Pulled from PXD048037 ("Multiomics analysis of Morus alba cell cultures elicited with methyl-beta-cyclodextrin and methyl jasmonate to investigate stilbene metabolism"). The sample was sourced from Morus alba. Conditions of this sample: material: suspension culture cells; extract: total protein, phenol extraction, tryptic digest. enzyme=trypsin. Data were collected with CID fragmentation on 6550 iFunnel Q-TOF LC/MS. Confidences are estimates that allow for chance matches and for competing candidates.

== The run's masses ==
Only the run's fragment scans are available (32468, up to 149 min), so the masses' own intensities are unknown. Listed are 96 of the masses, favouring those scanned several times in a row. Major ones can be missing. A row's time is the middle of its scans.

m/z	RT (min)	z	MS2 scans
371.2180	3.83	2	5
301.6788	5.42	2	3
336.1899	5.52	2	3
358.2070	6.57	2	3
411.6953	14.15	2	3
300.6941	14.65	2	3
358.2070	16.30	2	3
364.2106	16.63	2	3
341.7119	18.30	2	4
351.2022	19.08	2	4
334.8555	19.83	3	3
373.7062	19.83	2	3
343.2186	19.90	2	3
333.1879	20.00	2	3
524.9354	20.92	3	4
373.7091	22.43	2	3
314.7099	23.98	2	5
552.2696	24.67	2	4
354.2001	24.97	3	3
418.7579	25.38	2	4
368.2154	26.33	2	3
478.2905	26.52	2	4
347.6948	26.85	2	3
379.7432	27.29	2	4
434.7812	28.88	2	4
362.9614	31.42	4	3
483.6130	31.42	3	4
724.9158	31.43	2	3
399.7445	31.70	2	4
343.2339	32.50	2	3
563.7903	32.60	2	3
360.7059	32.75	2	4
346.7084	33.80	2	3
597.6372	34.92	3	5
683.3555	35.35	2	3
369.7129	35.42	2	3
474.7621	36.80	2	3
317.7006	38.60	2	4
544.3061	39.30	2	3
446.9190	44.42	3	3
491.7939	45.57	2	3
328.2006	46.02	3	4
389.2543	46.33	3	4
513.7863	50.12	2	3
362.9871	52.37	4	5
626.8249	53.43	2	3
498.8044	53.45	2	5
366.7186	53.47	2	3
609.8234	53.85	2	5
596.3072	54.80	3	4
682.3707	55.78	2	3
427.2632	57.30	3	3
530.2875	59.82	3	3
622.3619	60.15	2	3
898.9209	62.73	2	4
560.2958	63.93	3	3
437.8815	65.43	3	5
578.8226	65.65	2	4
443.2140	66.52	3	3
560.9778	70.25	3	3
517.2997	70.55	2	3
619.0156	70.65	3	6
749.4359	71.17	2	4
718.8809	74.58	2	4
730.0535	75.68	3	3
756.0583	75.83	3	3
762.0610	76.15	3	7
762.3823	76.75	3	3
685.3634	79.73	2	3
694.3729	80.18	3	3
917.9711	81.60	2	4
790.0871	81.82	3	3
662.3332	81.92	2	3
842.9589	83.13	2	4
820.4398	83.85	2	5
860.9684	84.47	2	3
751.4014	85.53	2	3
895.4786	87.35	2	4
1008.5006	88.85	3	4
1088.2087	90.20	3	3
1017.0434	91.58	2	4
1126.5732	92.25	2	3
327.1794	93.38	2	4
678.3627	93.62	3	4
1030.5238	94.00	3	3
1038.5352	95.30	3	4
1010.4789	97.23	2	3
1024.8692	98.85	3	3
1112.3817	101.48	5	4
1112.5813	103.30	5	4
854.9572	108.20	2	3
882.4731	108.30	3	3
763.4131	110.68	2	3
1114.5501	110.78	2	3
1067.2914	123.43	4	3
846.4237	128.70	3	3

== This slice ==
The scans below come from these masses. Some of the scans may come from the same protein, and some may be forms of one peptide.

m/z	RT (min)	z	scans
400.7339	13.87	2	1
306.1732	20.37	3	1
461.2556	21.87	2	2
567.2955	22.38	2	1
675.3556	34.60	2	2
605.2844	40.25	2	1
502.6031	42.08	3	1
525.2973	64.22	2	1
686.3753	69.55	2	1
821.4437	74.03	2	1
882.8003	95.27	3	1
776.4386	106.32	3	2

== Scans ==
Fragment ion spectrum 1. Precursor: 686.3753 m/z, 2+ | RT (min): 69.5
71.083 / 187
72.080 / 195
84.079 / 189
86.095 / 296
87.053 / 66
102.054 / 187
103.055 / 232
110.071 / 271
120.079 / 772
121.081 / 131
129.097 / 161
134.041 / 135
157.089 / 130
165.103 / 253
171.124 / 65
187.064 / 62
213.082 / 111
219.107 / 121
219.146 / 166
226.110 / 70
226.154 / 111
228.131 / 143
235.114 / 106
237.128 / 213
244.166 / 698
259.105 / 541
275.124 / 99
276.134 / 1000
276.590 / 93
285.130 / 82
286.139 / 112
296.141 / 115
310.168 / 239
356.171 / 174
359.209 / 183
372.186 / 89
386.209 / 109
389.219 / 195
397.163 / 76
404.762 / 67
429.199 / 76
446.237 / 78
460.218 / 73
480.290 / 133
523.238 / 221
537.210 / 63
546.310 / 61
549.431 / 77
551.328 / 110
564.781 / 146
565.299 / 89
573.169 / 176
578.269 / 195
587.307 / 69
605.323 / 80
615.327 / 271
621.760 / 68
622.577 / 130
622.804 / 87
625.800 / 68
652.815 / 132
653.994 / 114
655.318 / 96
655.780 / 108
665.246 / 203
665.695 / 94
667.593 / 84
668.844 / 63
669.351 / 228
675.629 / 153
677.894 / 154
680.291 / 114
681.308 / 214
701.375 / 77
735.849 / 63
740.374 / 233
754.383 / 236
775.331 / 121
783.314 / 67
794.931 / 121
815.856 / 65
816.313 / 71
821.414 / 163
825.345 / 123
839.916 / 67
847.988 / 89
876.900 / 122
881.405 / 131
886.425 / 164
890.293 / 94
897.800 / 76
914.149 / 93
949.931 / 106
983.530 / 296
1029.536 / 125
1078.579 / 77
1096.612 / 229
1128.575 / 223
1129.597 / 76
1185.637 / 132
Ion assignments: imm V at 72.080, imm L/I at 86.095, imm E at 102.054, imm H at 110.071, imm F at 120.079, imm F M+1 at 121.081, y2-H2O at 226.154, y2 at 244.166, b2-NH3 at 259.105, b2 at 276.134, GEV internal at 286.139, FAH internal at 356.171, b3-NH3 at 372.186, b3 at 389.219, b4 at 446.237, y4 at 480.290, y5 at 551.328, b7 at 821.414, y9 at 983.530, y10 at 1096.612, b10 at 1128.575
Best hit: FQIGEVFAHVPK, probability 0.99

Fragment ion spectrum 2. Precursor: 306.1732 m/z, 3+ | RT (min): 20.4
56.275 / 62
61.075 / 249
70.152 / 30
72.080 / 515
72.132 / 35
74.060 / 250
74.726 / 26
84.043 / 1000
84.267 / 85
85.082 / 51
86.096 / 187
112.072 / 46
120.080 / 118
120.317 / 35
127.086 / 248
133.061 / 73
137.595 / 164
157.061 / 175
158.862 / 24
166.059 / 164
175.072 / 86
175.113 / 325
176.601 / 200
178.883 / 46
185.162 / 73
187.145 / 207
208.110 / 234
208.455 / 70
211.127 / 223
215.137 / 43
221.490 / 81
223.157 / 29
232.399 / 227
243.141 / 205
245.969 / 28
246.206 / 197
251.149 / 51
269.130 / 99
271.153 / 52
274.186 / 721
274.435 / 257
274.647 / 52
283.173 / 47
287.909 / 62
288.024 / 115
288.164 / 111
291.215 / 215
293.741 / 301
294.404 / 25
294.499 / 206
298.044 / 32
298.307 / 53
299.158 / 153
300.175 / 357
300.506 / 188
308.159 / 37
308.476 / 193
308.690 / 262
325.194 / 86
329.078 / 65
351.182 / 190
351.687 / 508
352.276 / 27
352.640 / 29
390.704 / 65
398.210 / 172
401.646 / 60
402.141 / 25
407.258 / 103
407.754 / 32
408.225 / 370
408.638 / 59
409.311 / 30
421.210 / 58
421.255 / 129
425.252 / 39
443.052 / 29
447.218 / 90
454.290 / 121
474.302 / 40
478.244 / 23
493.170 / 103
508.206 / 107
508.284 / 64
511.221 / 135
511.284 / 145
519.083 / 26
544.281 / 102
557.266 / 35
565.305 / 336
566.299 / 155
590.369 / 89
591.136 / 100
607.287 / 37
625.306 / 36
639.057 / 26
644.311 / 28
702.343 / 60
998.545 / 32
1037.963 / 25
Ion assignments: imm V at 72.080, a1 at 74.060, imm L/I at 86.096, imm F at 120.080, y2++ at 137.595, b3++ at 176.601, a2 at 187.145, y3++ at 211.127, b2 at 215.137, y2 at 274.186, y5-NH3++ at 274.647, y6++ at 351.687, y7++ at 408.225, y3 at 421.255, b5-H2O at 478.244, y4 at 508.284, y5 at 565.305, b6-H2O at 625.306
Best hit: TLHGSFVR, probability 0.99

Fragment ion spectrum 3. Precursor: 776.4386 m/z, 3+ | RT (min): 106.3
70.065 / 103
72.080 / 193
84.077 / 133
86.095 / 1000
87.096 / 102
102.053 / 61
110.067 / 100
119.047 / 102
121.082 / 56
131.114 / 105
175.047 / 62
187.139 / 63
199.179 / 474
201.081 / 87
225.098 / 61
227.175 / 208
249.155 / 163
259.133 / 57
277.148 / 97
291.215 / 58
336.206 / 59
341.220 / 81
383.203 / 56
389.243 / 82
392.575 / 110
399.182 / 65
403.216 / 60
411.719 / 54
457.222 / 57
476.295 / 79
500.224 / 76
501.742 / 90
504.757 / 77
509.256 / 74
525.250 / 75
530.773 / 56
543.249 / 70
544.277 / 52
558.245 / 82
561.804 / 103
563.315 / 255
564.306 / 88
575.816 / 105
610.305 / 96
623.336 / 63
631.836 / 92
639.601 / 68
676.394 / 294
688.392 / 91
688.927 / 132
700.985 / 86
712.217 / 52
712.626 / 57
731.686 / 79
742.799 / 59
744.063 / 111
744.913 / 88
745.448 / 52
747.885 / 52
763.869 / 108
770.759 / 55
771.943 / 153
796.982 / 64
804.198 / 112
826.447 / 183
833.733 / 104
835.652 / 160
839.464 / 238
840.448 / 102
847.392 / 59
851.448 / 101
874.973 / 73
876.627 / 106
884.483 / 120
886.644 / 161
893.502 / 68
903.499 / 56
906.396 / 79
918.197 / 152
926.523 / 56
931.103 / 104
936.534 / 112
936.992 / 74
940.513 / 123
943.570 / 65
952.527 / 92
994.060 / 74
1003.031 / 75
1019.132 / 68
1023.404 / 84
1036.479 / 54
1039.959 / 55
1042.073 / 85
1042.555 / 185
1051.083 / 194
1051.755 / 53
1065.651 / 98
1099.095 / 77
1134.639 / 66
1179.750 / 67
Ion assignments: imm L/I at 86.095, imm L/I M+1 at 87.096, a2 at 199.179, b2 at 227.175, b3 at 341.220, y7-NH3++ at 411.719, y5 at 563.315, b11-NH3++ at 623.336, b11++ at 631.836, y6 at 676.394, b12++ at 688.392, b13++ at 744.913, p-NH3+++ at 770.759, b14++ at 826.447, y7 at 839.464, b16++ at 926.523, y16++ at 936.534, y8 at 952.527, y17++ at 994.060, y18-H2O++ at 1042.073, y18-NH3++ at 1042.555, y18++ at 1051.083, y9 at 1065.651, y19-NH3++ at 1099.095
Best hit: LLNDSLQDHLLLLYLSSITR, probability 0.90

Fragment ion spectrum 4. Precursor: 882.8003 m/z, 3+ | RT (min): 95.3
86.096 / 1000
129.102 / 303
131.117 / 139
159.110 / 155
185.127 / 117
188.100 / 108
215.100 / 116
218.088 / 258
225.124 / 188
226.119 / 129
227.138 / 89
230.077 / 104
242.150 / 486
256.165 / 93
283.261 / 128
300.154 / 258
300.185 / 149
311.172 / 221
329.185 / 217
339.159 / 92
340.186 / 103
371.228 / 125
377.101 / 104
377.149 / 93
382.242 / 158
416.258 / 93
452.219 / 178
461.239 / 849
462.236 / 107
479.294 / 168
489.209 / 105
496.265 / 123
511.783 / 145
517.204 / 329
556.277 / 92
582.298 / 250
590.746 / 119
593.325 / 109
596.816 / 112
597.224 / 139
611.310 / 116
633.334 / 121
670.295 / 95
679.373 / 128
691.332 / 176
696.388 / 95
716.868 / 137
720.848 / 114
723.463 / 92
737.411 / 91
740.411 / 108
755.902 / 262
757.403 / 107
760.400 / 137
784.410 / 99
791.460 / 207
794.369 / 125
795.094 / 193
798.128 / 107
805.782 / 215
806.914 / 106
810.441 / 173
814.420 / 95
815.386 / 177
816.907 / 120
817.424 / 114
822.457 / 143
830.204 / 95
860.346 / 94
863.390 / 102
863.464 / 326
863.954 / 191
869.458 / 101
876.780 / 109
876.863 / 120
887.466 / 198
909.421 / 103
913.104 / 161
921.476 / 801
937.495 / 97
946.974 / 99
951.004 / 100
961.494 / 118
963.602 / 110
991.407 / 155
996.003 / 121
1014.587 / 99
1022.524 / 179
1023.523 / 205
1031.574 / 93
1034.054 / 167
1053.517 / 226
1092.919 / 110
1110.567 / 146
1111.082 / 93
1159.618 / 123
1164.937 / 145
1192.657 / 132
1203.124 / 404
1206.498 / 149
Ion assignments: imm L/I at 86.096, b2-NH3 at 225.124, b2 at 242.150, b3-H2O at 311.172, b3 at 329.185, PEL internal at 340.186, VGLT internal at 371.228, y7++ at 461.239, y4 at 582.298, y10++ at 596.816, b7-H2O at 737.411, y14++ at 816.907, b16++ at 863.464, b8-NH3 at 869.458, p-H2O+++ at 876.780, y7 at 921.476, y16-H2O++ at 937.495, y17++ at 996.003, y8 at 1022.524, y8 M+1 at 1023.523, y18++ at 1053.517, y20++ at 1159.618, y10 at 1192.657, y21++ at 1203.124
Best hit: LQSVLDVMKPEDVGLTPELPYFR, probability 0.90

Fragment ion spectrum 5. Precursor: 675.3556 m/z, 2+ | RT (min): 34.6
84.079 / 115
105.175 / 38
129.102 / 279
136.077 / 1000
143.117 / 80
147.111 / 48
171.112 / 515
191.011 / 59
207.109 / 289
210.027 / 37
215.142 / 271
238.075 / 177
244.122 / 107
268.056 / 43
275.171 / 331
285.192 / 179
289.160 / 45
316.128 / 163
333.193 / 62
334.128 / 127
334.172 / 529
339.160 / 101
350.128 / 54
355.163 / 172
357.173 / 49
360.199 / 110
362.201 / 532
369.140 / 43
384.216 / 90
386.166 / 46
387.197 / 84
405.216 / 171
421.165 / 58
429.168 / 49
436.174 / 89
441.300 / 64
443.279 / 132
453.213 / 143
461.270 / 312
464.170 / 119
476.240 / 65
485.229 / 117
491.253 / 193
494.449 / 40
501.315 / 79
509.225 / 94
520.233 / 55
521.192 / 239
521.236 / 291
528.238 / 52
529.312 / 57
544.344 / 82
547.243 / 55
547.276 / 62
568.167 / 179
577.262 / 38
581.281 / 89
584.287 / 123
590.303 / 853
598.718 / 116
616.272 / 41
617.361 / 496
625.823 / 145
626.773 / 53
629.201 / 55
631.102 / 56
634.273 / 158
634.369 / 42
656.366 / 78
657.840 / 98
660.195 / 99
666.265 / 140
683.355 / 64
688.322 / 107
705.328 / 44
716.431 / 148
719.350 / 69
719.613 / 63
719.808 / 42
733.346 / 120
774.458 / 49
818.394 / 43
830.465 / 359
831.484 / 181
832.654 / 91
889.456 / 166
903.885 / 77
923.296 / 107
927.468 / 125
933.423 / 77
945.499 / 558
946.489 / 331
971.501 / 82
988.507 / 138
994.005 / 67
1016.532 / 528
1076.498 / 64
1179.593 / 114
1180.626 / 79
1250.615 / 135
Ion assignments: y1-H2O at 129.102, imm Y at 136.077, a2 at 143.117, y1 at 147.111, b2 at 171.112, y2 at 275.171, b3 at 334.172, y3 at 362.201, b4-H2O at 387.197, b4 at 405.216, y4 at 461.270, b5 at 520.233, b6 at 577.262, y12++ at 590.303, b7-H2O at 616.272, y6 at 617.361, y13++ at 625.823, b7 at 634.273, y7 at 716.431, b8 at 733.346, y9 at 830.465, b10 at 889.456, y10 at 945.499, b11 at 988.507, y11 at 1016.532, y12 at 1179.593, y13 at 1250.615
Best hit: VAYADGGVGVVSQK, probability 0.99

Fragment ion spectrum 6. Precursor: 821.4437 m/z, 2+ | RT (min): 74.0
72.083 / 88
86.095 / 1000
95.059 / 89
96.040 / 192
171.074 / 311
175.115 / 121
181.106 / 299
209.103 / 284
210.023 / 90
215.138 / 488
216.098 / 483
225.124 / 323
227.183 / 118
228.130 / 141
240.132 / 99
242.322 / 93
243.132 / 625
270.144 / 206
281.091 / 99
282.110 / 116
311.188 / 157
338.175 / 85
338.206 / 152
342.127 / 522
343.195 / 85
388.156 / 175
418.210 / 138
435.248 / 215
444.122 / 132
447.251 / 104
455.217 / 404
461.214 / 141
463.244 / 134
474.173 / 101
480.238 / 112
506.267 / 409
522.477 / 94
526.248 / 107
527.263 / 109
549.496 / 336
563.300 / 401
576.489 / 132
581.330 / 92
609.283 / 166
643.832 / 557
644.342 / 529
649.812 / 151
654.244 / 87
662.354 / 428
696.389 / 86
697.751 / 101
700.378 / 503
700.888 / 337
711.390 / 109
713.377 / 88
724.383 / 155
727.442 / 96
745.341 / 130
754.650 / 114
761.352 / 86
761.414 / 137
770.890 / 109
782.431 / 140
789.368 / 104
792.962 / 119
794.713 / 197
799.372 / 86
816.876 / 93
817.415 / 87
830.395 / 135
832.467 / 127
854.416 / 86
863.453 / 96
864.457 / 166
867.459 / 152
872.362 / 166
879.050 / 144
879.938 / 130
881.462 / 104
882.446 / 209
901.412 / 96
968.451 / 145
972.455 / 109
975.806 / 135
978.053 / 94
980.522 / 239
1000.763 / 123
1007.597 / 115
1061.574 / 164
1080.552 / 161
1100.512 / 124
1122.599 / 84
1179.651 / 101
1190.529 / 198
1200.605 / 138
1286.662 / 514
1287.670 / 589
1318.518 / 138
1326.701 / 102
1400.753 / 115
Ion assignments: imm V at 72.083, imm L/I at 86.095, y1 at 175.115, a2 at 215.138, b2-H2O at 225.124, b2 at 243.132, y2 at 338.175, b3-H2O at 338.206, PED internal at 342.127, y3-NH3 at 418.210, y4 at 506.267, PEDLA internal at 526.248, y5 at 563.300, y12++ at 643.832, y6 at 662.354, y13++ at 700.378, y7 at 761.414, y8 at 832.467, b8-H2O at 863.453, b8 at 881.462, b9 at 980.522, b10-H2O at 1061.574, y12 at 1286.662, y12 M+1 at 1287.670
Best hit: EILPEDLAVVGAPYR, probability 0.99

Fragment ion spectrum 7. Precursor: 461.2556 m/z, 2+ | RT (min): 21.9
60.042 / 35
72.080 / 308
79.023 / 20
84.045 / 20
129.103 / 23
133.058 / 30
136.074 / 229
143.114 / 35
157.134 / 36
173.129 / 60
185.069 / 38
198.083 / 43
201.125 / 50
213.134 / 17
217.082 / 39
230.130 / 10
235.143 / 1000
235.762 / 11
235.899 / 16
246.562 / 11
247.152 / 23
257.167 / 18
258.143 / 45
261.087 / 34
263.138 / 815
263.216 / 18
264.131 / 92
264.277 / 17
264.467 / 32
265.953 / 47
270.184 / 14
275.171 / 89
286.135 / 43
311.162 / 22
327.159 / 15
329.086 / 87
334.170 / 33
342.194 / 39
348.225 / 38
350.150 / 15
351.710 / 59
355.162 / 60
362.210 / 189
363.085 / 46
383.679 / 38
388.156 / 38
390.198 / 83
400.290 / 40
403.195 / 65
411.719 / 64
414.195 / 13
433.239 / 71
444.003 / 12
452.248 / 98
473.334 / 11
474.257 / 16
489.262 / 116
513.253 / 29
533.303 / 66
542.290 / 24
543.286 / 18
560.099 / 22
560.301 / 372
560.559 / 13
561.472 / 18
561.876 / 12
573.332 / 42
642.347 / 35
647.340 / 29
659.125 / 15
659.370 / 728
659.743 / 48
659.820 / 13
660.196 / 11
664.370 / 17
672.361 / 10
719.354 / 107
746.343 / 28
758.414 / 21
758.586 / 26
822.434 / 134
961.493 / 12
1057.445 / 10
Ion assignments: imm V at 72.080, imm Q-NH3 at 84.045, y1-H2O at 129.103, imm Y at 136.074, a2 at 235.143, y2-NH3 at 258.143, b2 at 263.138, y2 at 275.171, y7++ at 411.719, b4 at 433.239, p-H2O++ at 452.248, y4 at 489.262, y6-NH3 at 642.347, b6 at 647.340, y6 at 659.370, y7 at 822.434
Best hit: VYGLDVQK, probability 0.80 / anything else, probability 0.20

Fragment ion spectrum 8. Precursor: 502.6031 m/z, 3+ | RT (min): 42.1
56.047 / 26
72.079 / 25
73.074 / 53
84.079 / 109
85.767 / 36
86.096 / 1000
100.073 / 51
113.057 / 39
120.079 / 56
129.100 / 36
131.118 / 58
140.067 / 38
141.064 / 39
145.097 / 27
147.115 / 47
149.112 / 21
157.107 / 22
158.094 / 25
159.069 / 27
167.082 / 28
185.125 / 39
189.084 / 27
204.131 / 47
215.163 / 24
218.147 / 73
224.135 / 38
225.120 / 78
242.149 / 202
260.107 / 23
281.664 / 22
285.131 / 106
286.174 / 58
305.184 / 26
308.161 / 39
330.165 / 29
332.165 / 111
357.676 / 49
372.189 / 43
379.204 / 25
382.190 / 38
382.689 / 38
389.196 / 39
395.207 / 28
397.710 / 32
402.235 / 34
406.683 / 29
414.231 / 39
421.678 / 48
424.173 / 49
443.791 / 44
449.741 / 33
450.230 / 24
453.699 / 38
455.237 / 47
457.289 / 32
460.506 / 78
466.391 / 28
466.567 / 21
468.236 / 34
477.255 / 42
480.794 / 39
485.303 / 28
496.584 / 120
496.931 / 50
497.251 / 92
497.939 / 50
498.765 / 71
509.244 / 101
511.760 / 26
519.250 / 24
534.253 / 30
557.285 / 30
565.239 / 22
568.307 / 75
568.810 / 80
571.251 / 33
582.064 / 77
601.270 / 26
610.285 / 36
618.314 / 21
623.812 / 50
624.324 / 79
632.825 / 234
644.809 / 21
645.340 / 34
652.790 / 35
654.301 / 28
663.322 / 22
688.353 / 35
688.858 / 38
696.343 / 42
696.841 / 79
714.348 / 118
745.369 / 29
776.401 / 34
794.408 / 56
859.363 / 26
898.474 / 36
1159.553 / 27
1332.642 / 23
Ion assignments: imm V at 72.079, imm L/I at 86.096, imm F at 120.079, y1-H2O at 129.100, y1 at 147.115, y2 at 218.147, b2-NH3 at 225.120, b2 at 242.149, y10+++ at 379.204, y4-H2O at 414.231, p-NH3+++ at 496.931, y9++ at 511.760, FKEE internal at 534.253, y10++ at 568.307, y10++ M+1 at 568.810, y6 at 618.314, y11-H2O++ at 623.812, y11++ at 632.825, y12-NH3++ at 688.353, y12-NH3++ M+1 at 688.858, y12++ at 696.841
Best hit: LQELFKEEGVDAK, probability 0.99

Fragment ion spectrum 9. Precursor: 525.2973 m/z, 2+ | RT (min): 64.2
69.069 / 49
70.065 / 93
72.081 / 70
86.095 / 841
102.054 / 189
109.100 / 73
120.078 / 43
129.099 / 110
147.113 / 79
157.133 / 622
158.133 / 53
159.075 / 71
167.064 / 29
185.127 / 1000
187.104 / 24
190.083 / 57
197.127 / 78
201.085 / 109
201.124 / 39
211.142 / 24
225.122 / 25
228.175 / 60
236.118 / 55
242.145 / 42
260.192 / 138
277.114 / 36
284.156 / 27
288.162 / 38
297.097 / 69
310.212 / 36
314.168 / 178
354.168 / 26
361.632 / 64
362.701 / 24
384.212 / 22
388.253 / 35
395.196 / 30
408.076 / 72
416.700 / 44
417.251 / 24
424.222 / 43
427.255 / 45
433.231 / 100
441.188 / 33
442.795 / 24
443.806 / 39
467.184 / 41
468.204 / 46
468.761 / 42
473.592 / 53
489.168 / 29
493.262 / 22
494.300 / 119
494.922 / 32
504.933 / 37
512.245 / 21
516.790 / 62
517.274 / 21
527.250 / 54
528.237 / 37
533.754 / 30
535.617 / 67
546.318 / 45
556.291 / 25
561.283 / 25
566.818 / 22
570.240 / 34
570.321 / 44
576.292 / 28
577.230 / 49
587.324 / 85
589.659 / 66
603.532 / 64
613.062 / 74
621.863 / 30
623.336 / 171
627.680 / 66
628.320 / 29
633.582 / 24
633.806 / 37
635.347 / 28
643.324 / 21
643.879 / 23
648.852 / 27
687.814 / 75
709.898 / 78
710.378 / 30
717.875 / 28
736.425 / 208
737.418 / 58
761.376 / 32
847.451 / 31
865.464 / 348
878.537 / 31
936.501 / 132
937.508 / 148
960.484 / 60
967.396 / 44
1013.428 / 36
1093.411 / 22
Ion assignments: imm L/I at 86.095, imm E at 102.054, imm F at 120.078, y1 at 147.113, a2 at 157.133, b2 at 185.127, AE internal at 201.085, y2 at 260.192, b3 at 314.168, b4 at 427.255, y7++ at 433.231, y8++ at 468.761, y4 at 494.300, p-NH3++ at 516.790, b5 at 556.291, y5 at 623.336, b6 at 643.324, y6 at 736.425, y7-H2O at 847.451, y7 at 865.464, y8 at 936.501, y8 M+1 at 937.508
Best hit: LAEIESFLK, probability 0.99

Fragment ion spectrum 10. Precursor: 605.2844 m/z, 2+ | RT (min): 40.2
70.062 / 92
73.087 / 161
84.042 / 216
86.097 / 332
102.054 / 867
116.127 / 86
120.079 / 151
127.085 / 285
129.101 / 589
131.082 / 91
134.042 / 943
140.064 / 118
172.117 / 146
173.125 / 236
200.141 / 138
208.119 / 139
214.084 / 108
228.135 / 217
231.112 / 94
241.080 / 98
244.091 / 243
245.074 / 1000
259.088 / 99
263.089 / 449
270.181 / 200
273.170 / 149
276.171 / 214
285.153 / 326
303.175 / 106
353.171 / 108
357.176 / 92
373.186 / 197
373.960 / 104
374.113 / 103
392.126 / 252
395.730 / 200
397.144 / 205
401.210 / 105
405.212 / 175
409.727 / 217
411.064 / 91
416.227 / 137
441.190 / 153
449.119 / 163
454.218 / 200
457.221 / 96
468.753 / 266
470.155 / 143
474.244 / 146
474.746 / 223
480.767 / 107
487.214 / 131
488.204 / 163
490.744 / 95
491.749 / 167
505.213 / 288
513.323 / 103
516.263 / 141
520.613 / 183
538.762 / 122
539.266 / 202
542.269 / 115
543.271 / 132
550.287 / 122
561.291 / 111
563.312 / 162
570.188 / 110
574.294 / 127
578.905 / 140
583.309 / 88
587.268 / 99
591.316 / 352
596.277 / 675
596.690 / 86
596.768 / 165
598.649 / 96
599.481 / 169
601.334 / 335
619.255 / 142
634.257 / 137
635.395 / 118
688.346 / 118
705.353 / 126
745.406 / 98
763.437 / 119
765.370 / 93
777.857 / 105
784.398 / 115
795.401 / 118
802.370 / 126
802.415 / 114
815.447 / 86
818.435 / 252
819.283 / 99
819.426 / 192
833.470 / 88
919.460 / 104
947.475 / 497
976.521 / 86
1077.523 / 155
Ion assignments: imm L/I at 86.097, imm E at 102.054, imm F at 120.079, y2-H2O at 245.074, y2 at 263.089, b2 at 276.171, NLE internal at 357.176, b3-H2O at 373.186, y3-H2O at 374.113, y3 at 392.126, b7-NH3++ at 401.210, b7++ at 409.727, b8++ at 474.244, y4 at 505.213, b9++ at 538.762, b5-NH3 at 574.294, b5 at 591.316, p-H2O++ at 596.277, p-NH3++ at 596.768, y5 at 619.255, b6 at 705.353, b7 at 818.435, b8 at 947.475
Best hit: FKDSINLEED, probability 0.99

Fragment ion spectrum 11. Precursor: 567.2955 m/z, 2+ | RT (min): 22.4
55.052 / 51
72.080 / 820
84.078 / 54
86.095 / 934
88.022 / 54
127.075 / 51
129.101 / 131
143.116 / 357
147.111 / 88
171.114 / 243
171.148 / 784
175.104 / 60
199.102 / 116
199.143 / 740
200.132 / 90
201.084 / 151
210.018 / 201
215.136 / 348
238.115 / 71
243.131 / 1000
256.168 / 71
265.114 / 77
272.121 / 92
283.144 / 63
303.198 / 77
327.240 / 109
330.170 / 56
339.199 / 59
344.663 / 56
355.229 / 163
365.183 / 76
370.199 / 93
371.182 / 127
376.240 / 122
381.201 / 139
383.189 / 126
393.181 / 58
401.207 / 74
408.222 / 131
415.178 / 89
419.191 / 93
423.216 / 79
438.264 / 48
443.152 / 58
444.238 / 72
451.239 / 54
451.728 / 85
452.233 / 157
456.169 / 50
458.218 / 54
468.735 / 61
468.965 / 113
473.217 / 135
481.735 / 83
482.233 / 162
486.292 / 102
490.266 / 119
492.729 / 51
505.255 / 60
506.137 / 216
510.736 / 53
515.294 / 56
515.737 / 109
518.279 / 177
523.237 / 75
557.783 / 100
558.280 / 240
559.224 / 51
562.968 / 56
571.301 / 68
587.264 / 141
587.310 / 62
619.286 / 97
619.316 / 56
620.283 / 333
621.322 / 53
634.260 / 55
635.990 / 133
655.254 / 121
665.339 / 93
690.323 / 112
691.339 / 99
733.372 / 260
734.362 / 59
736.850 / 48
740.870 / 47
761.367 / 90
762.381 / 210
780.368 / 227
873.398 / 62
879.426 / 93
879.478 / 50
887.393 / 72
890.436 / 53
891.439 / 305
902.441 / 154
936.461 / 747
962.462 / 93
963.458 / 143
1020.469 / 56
Ion assignments: imm L/I at 86.095, y1-H2O at 129.101, y1 at 147.111, a2 at 215.136, b2 at 243.131, b3 at 330.170, b4-H2O at 383.189, b4 at 401.207, y5 at 505.255, y10++ at 510.736, p-H2O++ at 558.280, y6 at 620.283, y7 at 733.372, y9 at 891.439, y10 at 1020.469
Best hit: IESAIDAESAK, probability 0.90

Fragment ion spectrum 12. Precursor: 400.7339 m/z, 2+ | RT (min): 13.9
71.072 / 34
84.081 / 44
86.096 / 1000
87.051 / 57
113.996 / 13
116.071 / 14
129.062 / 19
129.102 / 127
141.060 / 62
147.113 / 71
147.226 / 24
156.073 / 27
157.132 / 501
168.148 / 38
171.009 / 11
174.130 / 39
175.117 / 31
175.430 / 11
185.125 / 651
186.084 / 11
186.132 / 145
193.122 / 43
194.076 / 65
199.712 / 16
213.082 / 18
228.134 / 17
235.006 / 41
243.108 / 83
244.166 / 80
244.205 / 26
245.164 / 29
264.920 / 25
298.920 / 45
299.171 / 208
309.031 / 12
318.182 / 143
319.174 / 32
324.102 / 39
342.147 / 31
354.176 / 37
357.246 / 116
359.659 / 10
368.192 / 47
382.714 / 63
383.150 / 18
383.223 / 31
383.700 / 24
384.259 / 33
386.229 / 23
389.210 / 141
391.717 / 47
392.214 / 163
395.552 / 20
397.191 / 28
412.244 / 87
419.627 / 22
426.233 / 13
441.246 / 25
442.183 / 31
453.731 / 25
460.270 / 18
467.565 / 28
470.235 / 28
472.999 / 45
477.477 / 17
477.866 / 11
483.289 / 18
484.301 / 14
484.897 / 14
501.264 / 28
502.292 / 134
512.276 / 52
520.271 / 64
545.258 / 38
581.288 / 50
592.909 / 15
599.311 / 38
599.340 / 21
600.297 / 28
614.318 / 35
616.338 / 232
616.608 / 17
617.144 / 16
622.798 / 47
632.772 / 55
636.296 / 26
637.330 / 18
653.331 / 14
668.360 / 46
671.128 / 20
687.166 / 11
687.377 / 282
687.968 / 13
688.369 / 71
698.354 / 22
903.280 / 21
Ion assignments: imm K-NH3 at 84.081, imm L/I at 86.096, y1-H2O at 129.102, y1 at 147.113, a2 at 157.132, b2 at 185.125, AN internal at 186.084, IN internal at 228.134, ANG internal at 243.108, b3 at 299.171, y3 at 318.182, y4 at 389.210, p-NH3++ at 392.214, b5 at 483.289, y5 at 502.292, y6-NH3 at 599.311, y6 at 616.338, b7-NH3 at 637.330
Best hit: AINIANGK, probability 0.95

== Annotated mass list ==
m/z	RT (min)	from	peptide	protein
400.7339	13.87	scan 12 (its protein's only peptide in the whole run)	AINIANGK	D-lactate dehydrogenase (cytochrome) (W9S121) (rests on one peptide)
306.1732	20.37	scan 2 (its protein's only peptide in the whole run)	TLHGSFVR	F3H (rests on one peptide)
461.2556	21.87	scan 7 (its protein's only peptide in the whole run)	VYGLDVQK (uncertain)	rRNA methylase YtqB (W9QGH2), if the peptide is right (rests on one peptide)
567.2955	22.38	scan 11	IESAIDAESAK	CobW C-terminal domain-containing protein (W9R3X1)
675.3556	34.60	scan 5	VAYADGGVGVVSQK	Branched-chain-amino-acid aminotransferase (W9RKD9)
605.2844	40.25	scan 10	FKDSINLEED	Putative prefoldin subunit 4 (W9RI55)
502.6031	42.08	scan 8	LQELFKEEGVDAK	ribose-5-phosphate isomerase (W9RQW9)
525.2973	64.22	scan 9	LAEIESFLK	GrpE protein homolog (W9QF93)
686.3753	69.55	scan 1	FQIGEVFAHVPK	Putative prefoldin subunit 4 (W9RI55)
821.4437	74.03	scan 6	EILPEDLAVVGAPYR	cysteine dioxygenase (W9SHQ8)
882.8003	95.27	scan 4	LQSVLDVMKPEDVGLTPELPYFR	cysteine dioxygenase (W9SHQ8)
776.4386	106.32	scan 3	LLNDSLQDHLLLLYLSSITR	EIF3F/CSN6-like C-terminal domain-containing protein (W9QY95)

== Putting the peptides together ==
- Scans 1 and 10: 2 peptides of Putative prefoldin subunit 4 (L484_024566, W9RI55, Morus notabilis). These scans cover residues 94-105 and 148-157 of its 157 residues.
- Scans 4 and 6: 2 peptides of cysteine dioxygenase (L484_001946, W9SHQ8, Morus notabilis). These scans cover residues 69-91 and 296-310 of its 316 residues.